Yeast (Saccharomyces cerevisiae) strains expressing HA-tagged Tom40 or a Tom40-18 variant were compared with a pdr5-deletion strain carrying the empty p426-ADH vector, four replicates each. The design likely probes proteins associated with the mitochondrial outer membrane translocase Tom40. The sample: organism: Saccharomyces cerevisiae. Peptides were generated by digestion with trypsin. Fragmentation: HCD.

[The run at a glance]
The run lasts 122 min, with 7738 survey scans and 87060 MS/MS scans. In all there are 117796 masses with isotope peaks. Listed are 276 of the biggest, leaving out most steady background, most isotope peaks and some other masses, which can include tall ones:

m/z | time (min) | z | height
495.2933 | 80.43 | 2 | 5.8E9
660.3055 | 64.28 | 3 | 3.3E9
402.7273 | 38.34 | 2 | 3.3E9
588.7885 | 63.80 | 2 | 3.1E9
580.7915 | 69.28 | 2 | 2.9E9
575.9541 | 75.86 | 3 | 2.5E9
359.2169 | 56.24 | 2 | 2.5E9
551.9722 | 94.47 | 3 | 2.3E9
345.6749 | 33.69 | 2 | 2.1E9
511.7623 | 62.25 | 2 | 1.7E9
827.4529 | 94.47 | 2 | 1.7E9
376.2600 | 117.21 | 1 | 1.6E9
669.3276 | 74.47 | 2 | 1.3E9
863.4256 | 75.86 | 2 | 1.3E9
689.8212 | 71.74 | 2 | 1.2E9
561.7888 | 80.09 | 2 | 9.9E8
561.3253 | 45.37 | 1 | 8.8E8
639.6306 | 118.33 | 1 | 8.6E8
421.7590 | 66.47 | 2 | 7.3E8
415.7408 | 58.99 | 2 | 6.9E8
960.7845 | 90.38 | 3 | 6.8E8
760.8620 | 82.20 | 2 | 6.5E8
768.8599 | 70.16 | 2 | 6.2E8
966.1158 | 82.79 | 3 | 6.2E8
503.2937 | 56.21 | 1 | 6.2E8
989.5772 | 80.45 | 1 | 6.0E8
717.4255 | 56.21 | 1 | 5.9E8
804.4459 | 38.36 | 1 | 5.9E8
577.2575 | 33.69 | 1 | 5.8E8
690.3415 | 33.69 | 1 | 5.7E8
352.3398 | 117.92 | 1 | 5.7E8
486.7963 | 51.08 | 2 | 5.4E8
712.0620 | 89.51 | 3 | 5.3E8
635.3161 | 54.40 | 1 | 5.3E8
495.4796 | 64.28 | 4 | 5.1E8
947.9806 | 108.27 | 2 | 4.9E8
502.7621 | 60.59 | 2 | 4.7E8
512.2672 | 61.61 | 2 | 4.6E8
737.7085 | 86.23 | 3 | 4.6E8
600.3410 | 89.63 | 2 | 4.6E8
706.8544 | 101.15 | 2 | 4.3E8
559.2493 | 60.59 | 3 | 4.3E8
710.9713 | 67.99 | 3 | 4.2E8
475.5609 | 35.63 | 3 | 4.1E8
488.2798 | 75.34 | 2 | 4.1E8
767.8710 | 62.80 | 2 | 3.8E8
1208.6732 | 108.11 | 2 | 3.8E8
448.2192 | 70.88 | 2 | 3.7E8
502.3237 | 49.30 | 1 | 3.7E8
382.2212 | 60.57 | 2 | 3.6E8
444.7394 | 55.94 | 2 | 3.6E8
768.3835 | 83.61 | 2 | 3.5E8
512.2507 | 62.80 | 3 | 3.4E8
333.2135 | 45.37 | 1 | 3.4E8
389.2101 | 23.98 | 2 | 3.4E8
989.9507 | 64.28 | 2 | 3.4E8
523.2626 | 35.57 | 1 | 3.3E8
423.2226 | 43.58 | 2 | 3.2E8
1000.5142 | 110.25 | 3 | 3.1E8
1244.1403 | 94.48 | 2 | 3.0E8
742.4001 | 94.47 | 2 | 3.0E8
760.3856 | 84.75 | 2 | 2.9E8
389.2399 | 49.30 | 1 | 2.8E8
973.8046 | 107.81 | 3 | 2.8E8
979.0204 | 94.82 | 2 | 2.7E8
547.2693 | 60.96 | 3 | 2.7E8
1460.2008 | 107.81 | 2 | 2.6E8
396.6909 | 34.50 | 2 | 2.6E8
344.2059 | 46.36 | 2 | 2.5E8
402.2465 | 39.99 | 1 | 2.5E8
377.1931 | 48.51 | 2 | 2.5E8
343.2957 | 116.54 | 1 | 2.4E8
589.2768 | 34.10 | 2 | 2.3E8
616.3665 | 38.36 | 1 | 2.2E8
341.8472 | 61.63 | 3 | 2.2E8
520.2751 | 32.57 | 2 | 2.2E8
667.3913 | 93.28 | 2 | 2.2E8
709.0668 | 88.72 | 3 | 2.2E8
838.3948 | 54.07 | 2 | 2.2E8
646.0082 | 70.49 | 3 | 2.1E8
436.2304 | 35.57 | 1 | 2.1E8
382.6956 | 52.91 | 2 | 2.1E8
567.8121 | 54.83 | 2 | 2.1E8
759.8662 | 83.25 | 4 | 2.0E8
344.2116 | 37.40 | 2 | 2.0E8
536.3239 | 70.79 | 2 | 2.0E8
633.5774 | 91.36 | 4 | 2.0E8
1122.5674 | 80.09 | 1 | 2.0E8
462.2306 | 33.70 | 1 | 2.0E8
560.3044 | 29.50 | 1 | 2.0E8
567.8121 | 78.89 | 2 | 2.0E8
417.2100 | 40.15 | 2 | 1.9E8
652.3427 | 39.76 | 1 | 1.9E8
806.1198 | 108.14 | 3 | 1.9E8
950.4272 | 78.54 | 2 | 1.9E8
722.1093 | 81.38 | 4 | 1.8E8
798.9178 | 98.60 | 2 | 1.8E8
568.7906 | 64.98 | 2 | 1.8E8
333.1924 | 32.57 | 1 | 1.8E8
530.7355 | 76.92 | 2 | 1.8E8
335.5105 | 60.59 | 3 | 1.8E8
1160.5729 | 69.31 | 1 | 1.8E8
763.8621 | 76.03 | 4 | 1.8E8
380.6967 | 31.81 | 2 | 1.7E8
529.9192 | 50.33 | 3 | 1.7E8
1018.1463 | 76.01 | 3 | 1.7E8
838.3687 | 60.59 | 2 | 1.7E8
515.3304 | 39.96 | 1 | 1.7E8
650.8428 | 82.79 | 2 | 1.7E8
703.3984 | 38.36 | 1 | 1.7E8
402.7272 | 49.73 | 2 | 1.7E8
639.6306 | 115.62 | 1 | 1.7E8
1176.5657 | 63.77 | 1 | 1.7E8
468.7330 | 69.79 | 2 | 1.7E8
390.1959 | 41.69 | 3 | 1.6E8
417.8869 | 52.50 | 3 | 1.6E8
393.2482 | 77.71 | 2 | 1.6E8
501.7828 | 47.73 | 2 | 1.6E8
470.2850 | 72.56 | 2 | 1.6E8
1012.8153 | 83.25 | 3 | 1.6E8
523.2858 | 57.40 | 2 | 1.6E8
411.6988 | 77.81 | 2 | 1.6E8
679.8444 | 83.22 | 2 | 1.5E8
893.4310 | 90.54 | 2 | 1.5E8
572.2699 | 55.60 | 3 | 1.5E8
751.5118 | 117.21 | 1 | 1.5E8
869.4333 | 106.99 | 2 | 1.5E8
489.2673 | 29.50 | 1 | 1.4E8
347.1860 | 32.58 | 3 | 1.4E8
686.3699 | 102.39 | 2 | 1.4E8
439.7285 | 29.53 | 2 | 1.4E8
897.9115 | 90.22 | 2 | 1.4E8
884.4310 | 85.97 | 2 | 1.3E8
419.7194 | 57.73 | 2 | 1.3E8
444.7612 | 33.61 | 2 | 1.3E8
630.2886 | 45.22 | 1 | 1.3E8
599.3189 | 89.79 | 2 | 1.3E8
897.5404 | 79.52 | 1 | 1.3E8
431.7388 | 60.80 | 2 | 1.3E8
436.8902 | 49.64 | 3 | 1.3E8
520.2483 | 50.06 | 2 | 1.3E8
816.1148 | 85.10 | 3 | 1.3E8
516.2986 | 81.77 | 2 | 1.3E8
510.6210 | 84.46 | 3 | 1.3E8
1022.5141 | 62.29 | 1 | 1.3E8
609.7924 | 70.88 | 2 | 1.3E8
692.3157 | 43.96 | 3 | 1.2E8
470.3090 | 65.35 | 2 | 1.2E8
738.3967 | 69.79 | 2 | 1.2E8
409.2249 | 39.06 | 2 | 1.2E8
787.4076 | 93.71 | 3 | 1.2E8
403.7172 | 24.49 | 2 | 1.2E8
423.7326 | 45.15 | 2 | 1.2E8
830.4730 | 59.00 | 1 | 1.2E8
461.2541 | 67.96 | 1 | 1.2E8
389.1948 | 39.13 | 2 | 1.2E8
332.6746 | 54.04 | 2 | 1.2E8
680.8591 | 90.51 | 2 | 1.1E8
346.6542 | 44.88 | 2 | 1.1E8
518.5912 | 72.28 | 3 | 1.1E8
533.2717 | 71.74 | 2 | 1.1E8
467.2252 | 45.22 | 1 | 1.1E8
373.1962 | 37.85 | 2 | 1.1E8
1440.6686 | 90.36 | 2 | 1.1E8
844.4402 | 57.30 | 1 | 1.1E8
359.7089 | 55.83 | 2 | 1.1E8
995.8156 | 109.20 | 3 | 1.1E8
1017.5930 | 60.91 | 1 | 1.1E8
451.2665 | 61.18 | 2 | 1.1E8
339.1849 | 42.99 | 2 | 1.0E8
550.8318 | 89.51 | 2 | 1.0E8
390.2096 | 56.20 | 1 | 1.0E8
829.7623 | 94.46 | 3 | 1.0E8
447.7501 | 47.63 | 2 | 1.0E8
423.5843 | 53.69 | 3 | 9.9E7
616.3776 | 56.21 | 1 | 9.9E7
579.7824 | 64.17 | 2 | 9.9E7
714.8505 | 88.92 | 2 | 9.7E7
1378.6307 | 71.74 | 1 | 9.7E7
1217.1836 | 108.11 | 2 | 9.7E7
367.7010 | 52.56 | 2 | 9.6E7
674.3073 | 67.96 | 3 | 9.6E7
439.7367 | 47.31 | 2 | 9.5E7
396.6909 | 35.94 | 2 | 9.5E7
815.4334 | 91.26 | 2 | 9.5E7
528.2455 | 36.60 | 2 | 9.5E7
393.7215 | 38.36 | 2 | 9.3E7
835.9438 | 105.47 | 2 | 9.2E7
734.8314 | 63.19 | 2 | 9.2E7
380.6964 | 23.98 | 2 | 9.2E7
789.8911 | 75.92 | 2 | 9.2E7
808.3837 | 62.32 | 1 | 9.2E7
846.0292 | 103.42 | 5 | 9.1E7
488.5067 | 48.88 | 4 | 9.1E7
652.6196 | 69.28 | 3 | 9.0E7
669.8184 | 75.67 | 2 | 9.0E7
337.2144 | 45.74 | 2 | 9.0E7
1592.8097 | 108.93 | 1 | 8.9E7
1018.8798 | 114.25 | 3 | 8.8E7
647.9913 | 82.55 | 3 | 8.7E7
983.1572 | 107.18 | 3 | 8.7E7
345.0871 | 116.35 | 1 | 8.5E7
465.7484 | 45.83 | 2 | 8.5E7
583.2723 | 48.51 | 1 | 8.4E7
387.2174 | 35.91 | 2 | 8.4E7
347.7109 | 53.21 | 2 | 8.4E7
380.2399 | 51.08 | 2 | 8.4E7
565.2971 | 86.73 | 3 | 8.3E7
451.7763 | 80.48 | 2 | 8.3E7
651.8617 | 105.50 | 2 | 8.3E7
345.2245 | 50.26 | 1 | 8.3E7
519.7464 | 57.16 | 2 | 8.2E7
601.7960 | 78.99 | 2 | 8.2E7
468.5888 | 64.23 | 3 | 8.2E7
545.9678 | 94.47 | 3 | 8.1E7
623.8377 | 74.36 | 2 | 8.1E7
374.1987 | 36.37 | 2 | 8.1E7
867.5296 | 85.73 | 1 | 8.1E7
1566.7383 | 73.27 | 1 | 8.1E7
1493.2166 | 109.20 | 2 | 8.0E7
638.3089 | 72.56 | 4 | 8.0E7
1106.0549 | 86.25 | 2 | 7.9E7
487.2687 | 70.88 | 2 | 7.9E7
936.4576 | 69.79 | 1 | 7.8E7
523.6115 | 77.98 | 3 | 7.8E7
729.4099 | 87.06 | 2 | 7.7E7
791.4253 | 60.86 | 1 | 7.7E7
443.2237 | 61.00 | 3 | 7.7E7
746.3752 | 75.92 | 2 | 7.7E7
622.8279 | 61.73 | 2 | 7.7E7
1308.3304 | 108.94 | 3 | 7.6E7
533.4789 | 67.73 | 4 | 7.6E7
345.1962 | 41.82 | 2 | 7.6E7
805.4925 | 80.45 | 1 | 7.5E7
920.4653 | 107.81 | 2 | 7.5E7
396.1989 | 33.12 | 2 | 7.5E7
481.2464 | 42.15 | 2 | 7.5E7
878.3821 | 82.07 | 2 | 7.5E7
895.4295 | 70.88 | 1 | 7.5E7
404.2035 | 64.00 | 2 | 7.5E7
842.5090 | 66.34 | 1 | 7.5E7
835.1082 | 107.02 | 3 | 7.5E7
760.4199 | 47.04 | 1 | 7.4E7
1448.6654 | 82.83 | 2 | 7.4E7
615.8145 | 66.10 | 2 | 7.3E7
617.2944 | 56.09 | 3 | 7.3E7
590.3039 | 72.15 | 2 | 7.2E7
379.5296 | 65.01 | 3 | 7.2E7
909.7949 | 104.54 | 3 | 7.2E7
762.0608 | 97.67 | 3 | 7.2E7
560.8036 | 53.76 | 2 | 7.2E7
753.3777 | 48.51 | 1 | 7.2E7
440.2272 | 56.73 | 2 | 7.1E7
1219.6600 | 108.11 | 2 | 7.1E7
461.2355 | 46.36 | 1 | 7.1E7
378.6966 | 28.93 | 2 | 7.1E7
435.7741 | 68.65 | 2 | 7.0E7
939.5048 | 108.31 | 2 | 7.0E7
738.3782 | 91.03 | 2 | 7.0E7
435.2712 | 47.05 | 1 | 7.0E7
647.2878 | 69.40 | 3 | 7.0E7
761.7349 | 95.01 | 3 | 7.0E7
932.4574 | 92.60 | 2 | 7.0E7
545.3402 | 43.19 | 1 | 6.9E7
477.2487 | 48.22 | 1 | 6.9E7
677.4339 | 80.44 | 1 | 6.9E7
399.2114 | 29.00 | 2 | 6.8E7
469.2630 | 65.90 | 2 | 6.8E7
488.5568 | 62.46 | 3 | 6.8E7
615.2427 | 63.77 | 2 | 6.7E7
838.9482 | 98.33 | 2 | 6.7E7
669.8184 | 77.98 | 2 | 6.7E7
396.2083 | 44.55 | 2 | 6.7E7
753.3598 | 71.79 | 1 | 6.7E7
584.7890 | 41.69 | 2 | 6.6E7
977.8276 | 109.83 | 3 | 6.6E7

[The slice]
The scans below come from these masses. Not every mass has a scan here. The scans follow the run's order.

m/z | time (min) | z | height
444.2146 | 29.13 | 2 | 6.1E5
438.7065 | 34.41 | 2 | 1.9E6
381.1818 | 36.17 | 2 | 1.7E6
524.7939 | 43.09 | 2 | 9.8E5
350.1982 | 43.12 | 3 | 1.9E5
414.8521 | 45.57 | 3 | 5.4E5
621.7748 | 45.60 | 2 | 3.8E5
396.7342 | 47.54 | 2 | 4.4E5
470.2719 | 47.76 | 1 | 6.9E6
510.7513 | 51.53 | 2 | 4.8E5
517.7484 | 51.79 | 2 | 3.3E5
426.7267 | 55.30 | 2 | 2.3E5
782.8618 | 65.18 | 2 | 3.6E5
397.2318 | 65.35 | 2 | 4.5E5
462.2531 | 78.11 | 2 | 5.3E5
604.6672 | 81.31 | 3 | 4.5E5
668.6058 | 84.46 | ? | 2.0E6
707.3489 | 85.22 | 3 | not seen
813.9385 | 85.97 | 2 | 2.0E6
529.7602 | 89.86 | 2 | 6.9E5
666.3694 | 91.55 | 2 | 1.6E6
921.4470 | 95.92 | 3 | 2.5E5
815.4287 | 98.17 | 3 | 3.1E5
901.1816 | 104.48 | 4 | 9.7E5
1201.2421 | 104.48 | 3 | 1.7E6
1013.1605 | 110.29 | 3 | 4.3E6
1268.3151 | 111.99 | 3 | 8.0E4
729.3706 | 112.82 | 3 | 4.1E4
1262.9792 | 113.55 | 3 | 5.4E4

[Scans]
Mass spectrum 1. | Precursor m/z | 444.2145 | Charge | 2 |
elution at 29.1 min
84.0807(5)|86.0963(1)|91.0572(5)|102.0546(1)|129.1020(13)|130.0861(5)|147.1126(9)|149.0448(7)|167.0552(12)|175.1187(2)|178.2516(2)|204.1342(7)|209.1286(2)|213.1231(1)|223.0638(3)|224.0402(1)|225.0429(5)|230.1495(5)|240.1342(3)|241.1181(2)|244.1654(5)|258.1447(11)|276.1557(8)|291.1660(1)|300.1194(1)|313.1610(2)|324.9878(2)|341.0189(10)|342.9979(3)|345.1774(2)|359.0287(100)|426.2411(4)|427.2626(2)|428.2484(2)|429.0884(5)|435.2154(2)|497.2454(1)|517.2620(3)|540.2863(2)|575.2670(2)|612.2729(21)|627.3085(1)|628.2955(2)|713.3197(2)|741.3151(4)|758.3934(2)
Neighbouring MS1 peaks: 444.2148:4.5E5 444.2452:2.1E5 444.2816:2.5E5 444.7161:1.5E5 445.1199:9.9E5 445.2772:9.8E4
Ion assignments:
84.0807,Imm-K-17
102.0546,Imm-E
129.1020,y1-18
130.0861,y1-17
147.1126,y1
258.1447,y2-18
276.1557,y2
300.1194,int PSD
313.1610,b2
497.2454,b4
575.2670,y5
612.2729,b5
713.3197,a6
741.3151,b6
What it could be: {"(ac)-RNPSDEK": "75%"}

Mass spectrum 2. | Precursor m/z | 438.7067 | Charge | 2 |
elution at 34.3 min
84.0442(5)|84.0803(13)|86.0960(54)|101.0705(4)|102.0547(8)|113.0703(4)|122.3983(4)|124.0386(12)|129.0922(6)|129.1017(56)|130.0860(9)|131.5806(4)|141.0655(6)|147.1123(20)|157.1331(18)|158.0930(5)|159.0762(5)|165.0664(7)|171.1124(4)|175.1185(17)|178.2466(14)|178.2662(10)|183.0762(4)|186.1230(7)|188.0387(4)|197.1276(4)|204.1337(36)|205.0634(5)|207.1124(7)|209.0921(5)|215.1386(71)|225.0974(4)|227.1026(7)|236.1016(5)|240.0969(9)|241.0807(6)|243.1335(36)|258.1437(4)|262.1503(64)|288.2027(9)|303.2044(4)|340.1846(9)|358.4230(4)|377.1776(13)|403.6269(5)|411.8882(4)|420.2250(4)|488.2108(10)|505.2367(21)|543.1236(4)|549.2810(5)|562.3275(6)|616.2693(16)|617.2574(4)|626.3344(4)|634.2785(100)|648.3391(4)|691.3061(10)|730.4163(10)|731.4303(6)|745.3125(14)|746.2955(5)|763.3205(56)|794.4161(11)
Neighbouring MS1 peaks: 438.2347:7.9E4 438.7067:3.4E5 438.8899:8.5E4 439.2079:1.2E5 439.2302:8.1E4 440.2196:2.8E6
Ion assignments:
84.0442,Imm-E-18
86.0960,Imm-L/I
101.0705,Imm-Q
102.0547,Imm-E
158.0930,y1-17
175.1185,y1
215.1386,a2
243.1335,b2
262.1503,y2
377.1776,y3
488.2108,y4-17
505.2367,y4
616.2693,y5-18
617.2574,y5-17
634.2785,y5
745.3125,y6-18
746.2955,y6-17
763.3205,y6
What it could be: {"LEEQDSR": "95%"}

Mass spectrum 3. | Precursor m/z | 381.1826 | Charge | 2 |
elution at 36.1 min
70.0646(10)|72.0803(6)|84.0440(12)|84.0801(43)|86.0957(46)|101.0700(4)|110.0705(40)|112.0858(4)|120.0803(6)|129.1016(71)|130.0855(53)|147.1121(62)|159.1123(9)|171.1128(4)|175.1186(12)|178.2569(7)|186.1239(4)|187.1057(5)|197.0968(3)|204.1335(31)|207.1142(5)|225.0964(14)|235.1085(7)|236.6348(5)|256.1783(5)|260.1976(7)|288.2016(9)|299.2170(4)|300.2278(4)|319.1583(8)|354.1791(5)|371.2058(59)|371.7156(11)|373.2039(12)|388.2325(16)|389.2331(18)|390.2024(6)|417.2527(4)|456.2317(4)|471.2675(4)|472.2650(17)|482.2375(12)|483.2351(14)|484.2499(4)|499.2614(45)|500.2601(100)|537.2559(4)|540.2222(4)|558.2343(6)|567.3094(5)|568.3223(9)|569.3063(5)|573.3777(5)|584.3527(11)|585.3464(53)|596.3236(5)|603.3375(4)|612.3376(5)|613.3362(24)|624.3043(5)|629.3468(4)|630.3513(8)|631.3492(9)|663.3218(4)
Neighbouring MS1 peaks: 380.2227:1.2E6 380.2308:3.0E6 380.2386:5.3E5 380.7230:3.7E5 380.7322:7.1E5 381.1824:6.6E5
Ion assignments:
84.0801,Imm-K-17
110.0705,Imm-H
120.0803,Imm-F
129.1016,y1-18
130.0855,y1-17
147.1121,y1
186.1239,y2-18
187.1057,y2-17
204.1335,y2
225.0964,b2
319.1583,y3
390.2024,y4
540.2222,b5-18
558.2343,b5
624.3043,y6
What it could be: {"HSFADGK": "99%"}

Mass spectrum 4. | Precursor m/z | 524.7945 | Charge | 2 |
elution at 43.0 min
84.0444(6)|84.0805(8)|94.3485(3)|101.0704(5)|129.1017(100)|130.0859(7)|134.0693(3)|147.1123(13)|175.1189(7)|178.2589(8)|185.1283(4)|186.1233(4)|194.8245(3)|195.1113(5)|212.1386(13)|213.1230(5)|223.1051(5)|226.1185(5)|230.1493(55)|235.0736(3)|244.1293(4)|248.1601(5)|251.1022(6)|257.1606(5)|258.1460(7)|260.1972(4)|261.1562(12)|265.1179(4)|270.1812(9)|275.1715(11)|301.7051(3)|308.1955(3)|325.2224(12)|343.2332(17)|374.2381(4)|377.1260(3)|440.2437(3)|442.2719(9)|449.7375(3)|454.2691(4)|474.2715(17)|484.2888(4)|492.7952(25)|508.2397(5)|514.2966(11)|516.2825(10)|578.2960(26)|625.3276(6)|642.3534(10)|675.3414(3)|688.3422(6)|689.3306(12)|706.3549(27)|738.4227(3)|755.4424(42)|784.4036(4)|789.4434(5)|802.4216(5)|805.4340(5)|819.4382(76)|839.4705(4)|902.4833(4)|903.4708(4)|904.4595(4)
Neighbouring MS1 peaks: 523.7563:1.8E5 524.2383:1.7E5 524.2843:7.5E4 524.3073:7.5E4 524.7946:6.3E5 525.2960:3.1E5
Ion assignments:
84.0444,Imm-Q-17
84.0805,Imm-K-17
101.0704,Imm-Q
129.1017,y1-18
130.0859,y1-17
147.1123,y1
212.1386,b2-18
213.1230,b2-17
230.1493,b2
244.1293,y2-17
261.1562,y2
325.2224,b3-18
343.2332,b3
374.2381,y3
442.2719,y8-64^2
454.2691,b4-17
474.2715,y8^2
492.7952,precursor-64^2
514.2966,y5-64
516.2825,precursor-17^2
578.2960,y5
642.3534,y6-64
675.3414,b6
689.3306,y6-17
706.3549,y6
755.4424,y7-64
802.4216,y7-17
819.4382,y7
902.4833,b8
What it could be: {"TKLQGM(ox)LNK": "99%"}

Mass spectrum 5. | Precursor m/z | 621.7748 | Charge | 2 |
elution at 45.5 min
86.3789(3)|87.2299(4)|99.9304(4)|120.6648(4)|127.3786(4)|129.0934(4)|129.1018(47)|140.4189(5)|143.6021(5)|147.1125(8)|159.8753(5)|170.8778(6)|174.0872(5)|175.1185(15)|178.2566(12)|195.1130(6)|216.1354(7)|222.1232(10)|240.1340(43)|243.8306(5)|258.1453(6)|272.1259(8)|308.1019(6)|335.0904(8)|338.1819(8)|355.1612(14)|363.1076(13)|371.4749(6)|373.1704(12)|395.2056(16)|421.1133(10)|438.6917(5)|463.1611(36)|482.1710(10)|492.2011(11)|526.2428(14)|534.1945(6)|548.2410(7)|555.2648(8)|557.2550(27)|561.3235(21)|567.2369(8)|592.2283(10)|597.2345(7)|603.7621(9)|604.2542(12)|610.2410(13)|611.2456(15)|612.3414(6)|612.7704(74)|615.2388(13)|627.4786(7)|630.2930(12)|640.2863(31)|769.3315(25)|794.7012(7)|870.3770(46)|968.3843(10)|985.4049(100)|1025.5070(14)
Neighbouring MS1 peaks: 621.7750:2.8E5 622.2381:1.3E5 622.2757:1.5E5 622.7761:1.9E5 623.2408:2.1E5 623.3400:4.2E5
Ion assignments:
175.1185,y1
240.1340,b2-18
258.1453,b2
338.1819,y2
355.1612,b3-18
373.1704,b3
395.2056,y3
526.2428,y4
548.2410,y9-18^2
557.2550,y9^2
612.7704,precursor-18^2
640.2863,y5
769.3315,y6
870.3770,y7
968.3843,y8-17
985.4049,y8
What it could be: {"EKDTENMGYR": "99%"}

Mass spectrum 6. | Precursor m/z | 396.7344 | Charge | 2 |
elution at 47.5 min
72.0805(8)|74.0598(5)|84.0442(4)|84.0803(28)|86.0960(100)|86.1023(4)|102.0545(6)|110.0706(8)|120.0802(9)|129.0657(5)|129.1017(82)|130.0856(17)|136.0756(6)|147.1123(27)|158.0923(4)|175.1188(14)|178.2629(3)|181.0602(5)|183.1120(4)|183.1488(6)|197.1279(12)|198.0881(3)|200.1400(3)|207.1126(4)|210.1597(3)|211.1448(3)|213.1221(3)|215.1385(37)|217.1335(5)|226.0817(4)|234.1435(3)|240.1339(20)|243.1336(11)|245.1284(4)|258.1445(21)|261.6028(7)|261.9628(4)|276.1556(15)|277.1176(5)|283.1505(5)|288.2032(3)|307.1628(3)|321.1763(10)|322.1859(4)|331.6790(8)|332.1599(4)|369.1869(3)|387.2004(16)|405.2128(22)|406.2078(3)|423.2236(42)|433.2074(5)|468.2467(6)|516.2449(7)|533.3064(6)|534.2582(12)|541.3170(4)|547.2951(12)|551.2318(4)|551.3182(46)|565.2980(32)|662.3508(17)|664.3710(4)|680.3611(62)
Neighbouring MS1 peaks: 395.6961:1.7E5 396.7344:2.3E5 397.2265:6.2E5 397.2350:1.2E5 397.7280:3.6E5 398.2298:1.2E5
Ion assignments:
72.0805,Imm-V
84.0803,Imm-K-17
120.0802,Imm-F
129.1017,y1-18
130.0856,y1-17
147.1123,y1
210.1597,b2-18
211.1448,b2-17
234.1435,y2
283.1505,y5^2
321.1763,y3
468.2467,y4
541.3170,b5-18
547.2951,y5-18
565.2980,y5
664.3710,y6
What it could be: {"KVPFSSK": "99%"}

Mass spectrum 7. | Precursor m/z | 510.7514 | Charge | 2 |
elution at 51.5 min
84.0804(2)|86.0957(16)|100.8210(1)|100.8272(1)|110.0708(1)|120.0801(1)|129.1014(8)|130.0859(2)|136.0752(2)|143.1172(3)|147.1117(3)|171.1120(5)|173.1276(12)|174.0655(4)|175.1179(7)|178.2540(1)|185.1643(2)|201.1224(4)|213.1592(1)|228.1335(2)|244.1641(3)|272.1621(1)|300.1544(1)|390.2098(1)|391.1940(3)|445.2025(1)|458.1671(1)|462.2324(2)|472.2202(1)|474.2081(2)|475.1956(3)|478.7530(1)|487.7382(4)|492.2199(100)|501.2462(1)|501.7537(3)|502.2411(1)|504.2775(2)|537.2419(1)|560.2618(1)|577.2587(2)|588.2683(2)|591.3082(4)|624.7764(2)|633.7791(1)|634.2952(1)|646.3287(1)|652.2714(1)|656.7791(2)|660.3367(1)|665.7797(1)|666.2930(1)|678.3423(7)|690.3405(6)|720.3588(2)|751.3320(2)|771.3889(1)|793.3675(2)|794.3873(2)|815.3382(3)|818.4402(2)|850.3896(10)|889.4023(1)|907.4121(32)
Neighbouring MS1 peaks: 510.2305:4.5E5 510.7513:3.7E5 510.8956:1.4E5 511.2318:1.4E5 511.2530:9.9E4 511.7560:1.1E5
Ion assignments:
86.0957,Imm-L/I
143.1172,a2
171.1120,b2
175.1179,y1
228.1335,b3
391.1940,y3
445.2025,y9-18^2
502.2411,precursor-17^2
504.2775,y4
591.3082,y5
660.3367,y6-18
678.3423,y6
793.3675,y7
850.3896,y8
889.4023,y9-18
907.4121,y9
What it could be: {"IGGDSSLSER": "99%"}

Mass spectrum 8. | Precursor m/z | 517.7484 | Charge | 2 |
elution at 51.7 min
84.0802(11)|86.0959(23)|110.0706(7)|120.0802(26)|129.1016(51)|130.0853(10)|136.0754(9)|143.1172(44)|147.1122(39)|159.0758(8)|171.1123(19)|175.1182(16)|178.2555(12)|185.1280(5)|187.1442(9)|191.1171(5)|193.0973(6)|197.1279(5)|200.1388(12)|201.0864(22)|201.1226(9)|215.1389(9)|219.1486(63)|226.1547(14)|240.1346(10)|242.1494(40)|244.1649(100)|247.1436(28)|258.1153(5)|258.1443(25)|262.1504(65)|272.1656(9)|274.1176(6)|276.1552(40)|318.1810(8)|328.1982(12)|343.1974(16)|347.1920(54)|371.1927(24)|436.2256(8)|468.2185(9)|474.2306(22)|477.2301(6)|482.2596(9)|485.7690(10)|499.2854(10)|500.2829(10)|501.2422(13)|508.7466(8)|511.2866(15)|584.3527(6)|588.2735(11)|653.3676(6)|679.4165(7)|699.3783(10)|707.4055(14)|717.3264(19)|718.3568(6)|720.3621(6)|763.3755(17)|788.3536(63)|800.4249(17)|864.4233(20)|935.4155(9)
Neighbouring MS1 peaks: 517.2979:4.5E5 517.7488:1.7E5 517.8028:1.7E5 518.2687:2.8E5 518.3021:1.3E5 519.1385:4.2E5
Ion assignments: no assignments
What it could be: none found

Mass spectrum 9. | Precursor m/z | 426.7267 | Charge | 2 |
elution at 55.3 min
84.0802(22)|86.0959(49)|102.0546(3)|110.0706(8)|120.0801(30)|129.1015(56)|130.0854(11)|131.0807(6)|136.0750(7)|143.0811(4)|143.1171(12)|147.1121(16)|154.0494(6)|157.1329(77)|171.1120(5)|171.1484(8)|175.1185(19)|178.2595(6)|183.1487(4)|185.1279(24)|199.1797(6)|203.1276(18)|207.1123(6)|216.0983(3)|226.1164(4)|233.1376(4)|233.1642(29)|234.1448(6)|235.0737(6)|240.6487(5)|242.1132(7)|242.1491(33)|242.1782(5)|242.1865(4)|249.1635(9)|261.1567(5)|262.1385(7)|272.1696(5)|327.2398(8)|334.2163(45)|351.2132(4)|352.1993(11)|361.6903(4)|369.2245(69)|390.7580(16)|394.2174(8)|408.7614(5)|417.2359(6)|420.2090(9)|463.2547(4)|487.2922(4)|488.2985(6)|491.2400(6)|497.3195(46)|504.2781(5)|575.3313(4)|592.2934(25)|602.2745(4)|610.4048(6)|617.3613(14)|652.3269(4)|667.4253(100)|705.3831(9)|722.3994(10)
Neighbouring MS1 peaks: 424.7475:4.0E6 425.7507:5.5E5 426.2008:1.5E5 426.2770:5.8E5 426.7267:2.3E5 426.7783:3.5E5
Ion assignments:
84.0802,Imm-K-17
86.0959,Imm-L/I
120.0801,Imm-F
129.1015,y1-18
130.0854,y1-17
147.1121,y1
233.1642,a2
261.1567,b2
262.1385,y2
334.2163,a3
420.2090,y4
491.2400,y5
592.2934,y6
705.3831,y7
What it could be: {"FLTASADK": "99%"}
Further peaks fit a co-eluting peptide: AIGIKPPR (2+), giving y1 175.1185, b2 185.1279, b3 242.1491, y2 272.1696, y3 369.2245, y4 497.3195, y5 610.4048, y6 667.4253

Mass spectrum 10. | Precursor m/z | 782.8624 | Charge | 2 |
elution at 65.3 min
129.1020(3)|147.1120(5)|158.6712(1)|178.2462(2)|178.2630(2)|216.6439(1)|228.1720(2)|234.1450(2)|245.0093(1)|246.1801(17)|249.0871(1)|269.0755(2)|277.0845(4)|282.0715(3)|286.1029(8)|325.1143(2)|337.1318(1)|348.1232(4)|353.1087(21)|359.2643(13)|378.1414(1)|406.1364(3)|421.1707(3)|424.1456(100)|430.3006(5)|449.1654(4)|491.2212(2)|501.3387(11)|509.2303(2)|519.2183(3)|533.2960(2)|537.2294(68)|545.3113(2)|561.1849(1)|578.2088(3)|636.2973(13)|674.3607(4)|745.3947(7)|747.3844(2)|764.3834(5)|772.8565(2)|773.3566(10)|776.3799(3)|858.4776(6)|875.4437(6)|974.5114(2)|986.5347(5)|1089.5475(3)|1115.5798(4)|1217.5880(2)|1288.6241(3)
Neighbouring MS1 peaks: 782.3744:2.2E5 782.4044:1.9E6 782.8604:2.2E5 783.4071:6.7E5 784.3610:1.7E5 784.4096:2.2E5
Ion assignments:
129.1020,y1-18
147.1120,y1
234.1450,y2
249.0871,a2
277.0845,b2
348.1232,b3
533.2960,y5
636.2973,y12-17^2
776.3799,y7
875.4437,y8
974.5114,y9
1089.5475,y10
1217.5880,y11
1288.6241,y12
What it could be: {"M(ox)EAQDVVQDDALSK": "90%"}

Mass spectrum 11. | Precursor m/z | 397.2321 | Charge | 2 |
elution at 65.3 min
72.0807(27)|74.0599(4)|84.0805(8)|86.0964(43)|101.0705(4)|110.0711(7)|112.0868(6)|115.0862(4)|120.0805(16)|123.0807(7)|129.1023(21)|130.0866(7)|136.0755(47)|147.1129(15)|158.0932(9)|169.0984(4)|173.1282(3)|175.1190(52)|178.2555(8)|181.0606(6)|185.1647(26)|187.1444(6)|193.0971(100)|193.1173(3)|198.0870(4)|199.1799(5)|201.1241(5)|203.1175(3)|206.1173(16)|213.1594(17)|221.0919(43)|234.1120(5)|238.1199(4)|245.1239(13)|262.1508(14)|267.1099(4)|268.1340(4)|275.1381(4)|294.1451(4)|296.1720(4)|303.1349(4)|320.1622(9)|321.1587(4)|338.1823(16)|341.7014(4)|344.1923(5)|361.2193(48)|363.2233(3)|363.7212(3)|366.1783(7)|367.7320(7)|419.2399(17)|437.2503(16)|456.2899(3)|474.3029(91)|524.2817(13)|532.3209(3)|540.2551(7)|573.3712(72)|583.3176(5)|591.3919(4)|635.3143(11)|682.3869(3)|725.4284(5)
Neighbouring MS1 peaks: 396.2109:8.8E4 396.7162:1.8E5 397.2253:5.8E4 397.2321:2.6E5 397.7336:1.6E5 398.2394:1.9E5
Ion assignments:
72.0807,Imm-V
86.0964,Imm-L/I
112.0868,Imm-R-17
136.0755,Imm-Y
158.0932,y1-17
175.1190,y1
185.1647,int VL-28
193.0971,a2
213.1594,int VL
221.0919,b2
245.1239,y2-17
262.1508,y2
320.1622,b3
344.1923,y3-17
361.2193,y3
456.2899,y4-18
474.3029,y4
573.3712,y5
What it could be: {"GYVLVSR": "99%"}

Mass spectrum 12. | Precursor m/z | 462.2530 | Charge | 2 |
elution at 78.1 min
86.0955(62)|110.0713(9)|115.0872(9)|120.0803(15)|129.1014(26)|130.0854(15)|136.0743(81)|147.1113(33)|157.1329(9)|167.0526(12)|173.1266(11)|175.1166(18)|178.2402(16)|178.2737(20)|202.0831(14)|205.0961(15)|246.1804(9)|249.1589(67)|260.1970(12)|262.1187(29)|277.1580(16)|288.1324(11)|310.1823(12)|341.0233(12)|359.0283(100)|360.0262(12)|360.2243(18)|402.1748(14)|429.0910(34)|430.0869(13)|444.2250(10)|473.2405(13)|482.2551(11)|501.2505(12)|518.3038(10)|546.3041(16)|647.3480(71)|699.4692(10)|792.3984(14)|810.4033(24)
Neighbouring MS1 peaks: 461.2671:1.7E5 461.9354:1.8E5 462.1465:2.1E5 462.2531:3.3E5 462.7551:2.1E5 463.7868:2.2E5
Ion assignments:
86.0955,Imm-L/I
129.1014,y1-18
130.0854,y1-17
136.0743,Imm-Y
147.1113,y1
246.1804,y2
249.1589,a2
277.1580,b2
288.1324,int TW
360.2243,y3
402.1748,int TWN
546.3041,y4
647.3480,y5
792.3984,y6-18
810.4033,y6
What it could be: {"LYTWNVK": "99%"}

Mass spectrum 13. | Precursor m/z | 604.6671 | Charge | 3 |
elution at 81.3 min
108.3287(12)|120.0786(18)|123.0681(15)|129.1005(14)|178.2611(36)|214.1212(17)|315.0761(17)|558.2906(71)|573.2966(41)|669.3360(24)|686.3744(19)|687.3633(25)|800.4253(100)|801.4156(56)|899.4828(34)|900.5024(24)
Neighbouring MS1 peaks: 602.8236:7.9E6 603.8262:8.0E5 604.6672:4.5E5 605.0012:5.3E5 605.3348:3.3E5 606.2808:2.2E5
Ion assignments:
129.1005,y1-18
558.2906,y5
573.2966,b5
686.3744,b6
800.4253,b7
899.4828,b8
What it could be: {"RETSVINVIIEPGEQK": "90%"}

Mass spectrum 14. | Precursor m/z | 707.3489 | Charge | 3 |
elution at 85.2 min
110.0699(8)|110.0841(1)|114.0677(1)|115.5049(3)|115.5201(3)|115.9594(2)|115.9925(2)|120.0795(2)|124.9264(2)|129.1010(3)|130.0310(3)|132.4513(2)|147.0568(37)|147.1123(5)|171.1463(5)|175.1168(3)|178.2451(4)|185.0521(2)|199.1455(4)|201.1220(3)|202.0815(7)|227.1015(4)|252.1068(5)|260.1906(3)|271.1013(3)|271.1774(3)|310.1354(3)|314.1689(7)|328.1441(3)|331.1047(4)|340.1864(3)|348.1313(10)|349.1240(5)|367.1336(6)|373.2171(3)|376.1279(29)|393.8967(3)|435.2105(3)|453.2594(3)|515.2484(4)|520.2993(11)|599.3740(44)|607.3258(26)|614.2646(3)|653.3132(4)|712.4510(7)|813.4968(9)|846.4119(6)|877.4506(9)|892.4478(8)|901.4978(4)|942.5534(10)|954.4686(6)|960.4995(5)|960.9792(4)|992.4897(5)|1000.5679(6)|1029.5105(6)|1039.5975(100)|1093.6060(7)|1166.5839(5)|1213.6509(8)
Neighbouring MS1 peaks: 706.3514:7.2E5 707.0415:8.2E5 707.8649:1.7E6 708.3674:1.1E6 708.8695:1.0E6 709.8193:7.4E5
Ion assignments:
110.0699,Imm-H
120.0795,Imm-F
175.1168,y1
252.1068,b2
349.1240,b3-18
367.1336,b3
877.4506,y14^2
892.4478,y7
954.4686,b8
1029.5105,y8
1166.5839,y9
What it could be: {"HNDPYITIHHFEQAIER": "90%"}

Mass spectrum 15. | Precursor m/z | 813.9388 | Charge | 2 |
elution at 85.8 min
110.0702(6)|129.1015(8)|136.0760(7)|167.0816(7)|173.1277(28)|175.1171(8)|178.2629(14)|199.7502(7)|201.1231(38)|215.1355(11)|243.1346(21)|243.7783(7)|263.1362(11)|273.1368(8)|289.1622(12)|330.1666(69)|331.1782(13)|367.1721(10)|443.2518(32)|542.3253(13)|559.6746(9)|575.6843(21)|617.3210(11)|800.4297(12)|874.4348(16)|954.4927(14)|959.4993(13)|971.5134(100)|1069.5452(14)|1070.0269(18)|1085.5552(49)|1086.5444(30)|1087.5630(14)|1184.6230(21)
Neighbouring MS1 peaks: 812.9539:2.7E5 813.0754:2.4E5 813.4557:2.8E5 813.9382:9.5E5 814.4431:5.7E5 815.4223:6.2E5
Ion assignments:
129.1015,y1-18
173.1277,a2
201.1231,b2
243.1346,int LE
330.1666,b3
443.2518,b4
542.3253,b5
617.3210,y5
954.4927,y9-17
971.5134,y9
1085.5552,y10
1184.6230,y11
What it could be: {"SLELVNPGTVENLNK": "90%"}

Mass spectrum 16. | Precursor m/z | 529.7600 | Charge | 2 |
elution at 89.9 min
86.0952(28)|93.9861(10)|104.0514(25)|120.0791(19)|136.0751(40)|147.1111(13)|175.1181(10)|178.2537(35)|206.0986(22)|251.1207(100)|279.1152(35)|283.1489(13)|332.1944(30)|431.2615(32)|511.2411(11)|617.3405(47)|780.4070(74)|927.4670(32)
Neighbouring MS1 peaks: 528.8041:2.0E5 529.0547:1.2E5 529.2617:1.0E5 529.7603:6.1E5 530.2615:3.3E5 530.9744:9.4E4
Ion assignments:
104.0514,Imm-M
120.0791,Imm-F
136.0751,Imm-Y
147.1111,y1
251.1207,a2
279.1152,b2
332.1944,y3
431.2615,y4
617.3405,y5
780.4070,y6
927.4670,y7
What it could be: {"MFYWVNAK": "99%"}

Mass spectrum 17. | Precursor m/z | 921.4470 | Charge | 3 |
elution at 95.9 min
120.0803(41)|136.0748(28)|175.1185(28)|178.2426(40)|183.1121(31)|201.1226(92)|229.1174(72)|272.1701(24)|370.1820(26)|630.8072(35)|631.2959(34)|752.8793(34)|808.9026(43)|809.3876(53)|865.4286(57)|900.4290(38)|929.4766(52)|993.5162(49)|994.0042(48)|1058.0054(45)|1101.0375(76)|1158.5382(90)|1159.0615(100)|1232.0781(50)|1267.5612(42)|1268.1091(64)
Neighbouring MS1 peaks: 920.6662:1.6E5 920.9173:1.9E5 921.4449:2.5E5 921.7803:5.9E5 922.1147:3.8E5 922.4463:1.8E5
Ion assignments:
120.0803,Imm-F
175.1185,y1
201.1226,a2
229.1174,b2
630.8072,y10^2
808.9026,y13^2
865.4286,y14^2
929.4766,y15^2
993.5162,y16^2
1101.0375,y18^2
1158.5382,y19^2
1232.0781,y20^2
What it could be: {"EVAFDSQQQLIQDVREENEELSR": "90%"}

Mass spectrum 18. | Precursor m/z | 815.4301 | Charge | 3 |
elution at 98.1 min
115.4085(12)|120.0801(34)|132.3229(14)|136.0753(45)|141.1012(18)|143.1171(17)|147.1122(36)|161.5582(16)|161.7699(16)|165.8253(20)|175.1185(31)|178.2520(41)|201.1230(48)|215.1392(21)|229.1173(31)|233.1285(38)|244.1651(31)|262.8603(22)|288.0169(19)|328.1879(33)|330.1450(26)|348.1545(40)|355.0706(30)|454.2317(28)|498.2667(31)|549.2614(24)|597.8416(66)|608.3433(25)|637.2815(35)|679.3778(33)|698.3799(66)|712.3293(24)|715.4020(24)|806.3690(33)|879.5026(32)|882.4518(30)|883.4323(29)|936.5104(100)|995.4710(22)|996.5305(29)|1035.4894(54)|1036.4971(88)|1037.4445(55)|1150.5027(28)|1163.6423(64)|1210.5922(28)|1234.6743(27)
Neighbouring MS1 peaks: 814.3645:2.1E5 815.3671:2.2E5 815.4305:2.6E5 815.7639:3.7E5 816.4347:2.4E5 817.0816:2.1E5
Ion assignments:
136.0753,Imm-Y
147.1122,y1
201.1230,y2-17
233.1285,a2
498.2667,b9^2
608.3433,y5
679.3778,y6
712.3293,b6
879.5026,y8
936.5104,y9
1163.6423,y12
1210.5922,b12
1234.6743,y13
What it could be: {"LM(ox)AGHWVAISGAAGGLGSLAVQYAK": "90%"}

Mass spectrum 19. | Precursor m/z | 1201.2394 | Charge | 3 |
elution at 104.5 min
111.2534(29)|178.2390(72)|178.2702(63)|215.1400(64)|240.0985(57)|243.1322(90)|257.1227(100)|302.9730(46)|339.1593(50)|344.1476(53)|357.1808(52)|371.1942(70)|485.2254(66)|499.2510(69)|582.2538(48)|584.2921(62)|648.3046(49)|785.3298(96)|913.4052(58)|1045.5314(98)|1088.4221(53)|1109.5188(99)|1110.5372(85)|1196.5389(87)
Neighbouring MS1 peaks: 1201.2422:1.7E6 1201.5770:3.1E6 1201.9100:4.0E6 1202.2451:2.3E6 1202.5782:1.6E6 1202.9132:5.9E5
Ion assignments:
215.1400,a2
243.1322,b2
257.1227,int QQ
371.1942,b3
485.2254,y3
499.2510,b4
785.3298,y5
913.4052,y6
1109.5188,y8
1196.5389,y9
What it could be: {"LEQQVNELVNSINSEYGNLNFSPVQHYYM(ox)R": "90%"}

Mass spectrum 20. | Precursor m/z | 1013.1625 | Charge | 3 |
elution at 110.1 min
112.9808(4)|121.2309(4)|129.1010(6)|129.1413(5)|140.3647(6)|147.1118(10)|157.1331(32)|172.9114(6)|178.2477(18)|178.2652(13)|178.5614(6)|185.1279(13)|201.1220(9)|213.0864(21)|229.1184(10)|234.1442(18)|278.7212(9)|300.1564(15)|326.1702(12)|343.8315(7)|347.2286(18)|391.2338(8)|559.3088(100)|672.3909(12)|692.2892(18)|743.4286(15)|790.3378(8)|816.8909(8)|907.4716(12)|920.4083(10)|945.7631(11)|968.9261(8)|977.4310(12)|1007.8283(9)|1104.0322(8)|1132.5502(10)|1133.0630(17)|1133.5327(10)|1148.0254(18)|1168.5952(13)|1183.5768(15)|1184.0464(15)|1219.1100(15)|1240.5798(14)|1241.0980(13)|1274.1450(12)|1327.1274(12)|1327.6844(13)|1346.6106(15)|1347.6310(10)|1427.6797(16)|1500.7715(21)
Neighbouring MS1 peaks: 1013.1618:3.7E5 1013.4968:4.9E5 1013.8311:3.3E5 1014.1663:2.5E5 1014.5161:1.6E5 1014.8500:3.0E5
Ion assignments:
129.1010,y1-18
147.1118,y1
157.1331,a2
185.1279,b2
201.1220,int IS
213.0864,int PD
229.1184,int ID
234.1442,y2
300.1564,b3
326.1702,int IPD
347.2286,y3
559.3088,y5
672.3909,y6
692.2892,b13^2
743.4286,y7
790.3378,b15-18^2
968.9261,b18-17^2
977.4310,b18^2
1132.5502,y20^2
1148.0254,b21^2
What it could be: {"AIDSSQTAGYHVDLTIQDLLDAIPDISK with a potassium ion in place of a proton (+37.956 Da) (unlocalised)": "40%"}

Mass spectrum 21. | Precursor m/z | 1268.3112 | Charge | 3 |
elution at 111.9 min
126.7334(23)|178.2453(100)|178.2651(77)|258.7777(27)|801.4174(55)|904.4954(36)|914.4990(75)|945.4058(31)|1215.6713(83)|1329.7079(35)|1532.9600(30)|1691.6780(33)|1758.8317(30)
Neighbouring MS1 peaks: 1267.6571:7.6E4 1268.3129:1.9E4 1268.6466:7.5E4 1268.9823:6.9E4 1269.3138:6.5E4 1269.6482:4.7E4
Ion assignments:
801.4174,b7
904.4954,y8
914.4990,b8
1215.6713,y11
1329.7079,y12
What it could be: {"LLSDLMQLPNM(ox)AWDTIVEQSTANPTLLLDSETVK": "60%"}

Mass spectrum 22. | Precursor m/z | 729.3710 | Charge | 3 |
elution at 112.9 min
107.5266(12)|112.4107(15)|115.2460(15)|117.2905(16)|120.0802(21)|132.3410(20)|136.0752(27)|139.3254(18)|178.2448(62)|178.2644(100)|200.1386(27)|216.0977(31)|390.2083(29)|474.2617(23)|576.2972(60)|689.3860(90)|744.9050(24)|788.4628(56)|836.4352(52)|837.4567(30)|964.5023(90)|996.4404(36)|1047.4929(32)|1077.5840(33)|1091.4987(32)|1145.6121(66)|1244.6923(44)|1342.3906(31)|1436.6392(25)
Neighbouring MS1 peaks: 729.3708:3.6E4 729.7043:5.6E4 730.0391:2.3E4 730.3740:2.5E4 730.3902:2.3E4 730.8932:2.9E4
Ion assignments:
120.0802,Imm-F
136.0752,Imm-Y
200.1386,a2
216.0977,int NT
390.2083,y3
576.2972,y4
689.3860,y5
836.4352,y6
964.5023,y7
996.4404,b8
1077.5840,y8
1091.4987,b9-18
What it could be: {"QVLDM(ox)TYELIQFIWNTR": "90%"}

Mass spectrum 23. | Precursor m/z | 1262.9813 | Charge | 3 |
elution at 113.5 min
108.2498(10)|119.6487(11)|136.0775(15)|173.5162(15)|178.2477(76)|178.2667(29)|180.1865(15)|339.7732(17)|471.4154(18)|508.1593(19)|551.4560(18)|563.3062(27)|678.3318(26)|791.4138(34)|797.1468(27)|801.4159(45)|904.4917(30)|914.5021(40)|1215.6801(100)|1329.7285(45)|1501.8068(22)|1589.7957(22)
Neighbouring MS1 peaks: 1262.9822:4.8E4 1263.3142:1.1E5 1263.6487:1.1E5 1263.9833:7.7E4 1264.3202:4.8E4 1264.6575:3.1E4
Ion assignments:
563.3062,y5
678.3318,y6
791.4138,y7
801.4159,b7
904.4917,y8
914.5021,b8
1215.6801,y11
1329.7285,y12
1501.8068,y14
What it could be: {"LLSDLMQLPNMAWDTIVEQSTANPTLLLDSETVK": "90%"}

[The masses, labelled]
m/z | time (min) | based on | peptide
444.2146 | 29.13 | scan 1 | (ac)-RNPSDEK (uncertain)
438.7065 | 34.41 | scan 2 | LEEQDSR
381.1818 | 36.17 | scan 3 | HSFADGK
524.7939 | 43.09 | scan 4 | TKLQGM(ox)LNK
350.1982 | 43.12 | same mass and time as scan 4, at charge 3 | TKLQGM(ox)LNK
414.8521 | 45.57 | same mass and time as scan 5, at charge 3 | EKDTENMGYR
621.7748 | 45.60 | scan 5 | EKDTENMGYR
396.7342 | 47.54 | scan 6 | KVPFSSK
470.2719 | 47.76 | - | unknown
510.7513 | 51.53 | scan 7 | IGGDSSLSER
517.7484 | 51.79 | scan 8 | unknown
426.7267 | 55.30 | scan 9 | FLTASADK
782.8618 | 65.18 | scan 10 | M(ox)EAQDVVQDDALSK
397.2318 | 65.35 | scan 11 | GYVLVSR
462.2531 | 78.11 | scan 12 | LYTWNVK
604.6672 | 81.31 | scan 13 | RETSVINVIIEPGEQK
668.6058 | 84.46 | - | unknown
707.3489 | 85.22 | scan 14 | HNDPYITIHHFEQAIER
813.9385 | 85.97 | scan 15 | SLELVNPGTVENLNK
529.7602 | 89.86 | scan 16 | MFYWVNAK
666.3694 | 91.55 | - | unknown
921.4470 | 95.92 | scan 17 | EVAFDSQQQLIQDVREENEELSR
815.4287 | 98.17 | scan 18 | LM(ox)AGHWVAISGAAGGLGSLAVQYAK
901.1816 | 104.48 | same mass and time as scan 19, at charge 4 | LEQQVNELVNSINSEYGNLNFSPVQHYYM(ox)R
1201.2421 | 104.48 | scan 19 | LEQQVNELVNSINSEYGNLNFSPVQHYYM(ox)R
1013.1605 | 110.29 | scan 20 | AIDSSQTAGYHVDLTIQDLLDAIPDISK with a potassium ion in place of a proton (+37.956 Da); the site is not settled (only a guess)
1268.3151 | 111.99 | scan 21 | LLSDLMQLPNM(ox)AWDTIVEQSTANPTLLLDSETVK (uncertain)
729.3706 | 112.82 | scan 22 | QVLDM(ox)TYELIQFIWNTR
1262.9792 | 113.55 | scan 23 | LLSDLMQLPNMAWDTIVEQSTANPTLLLDSETVK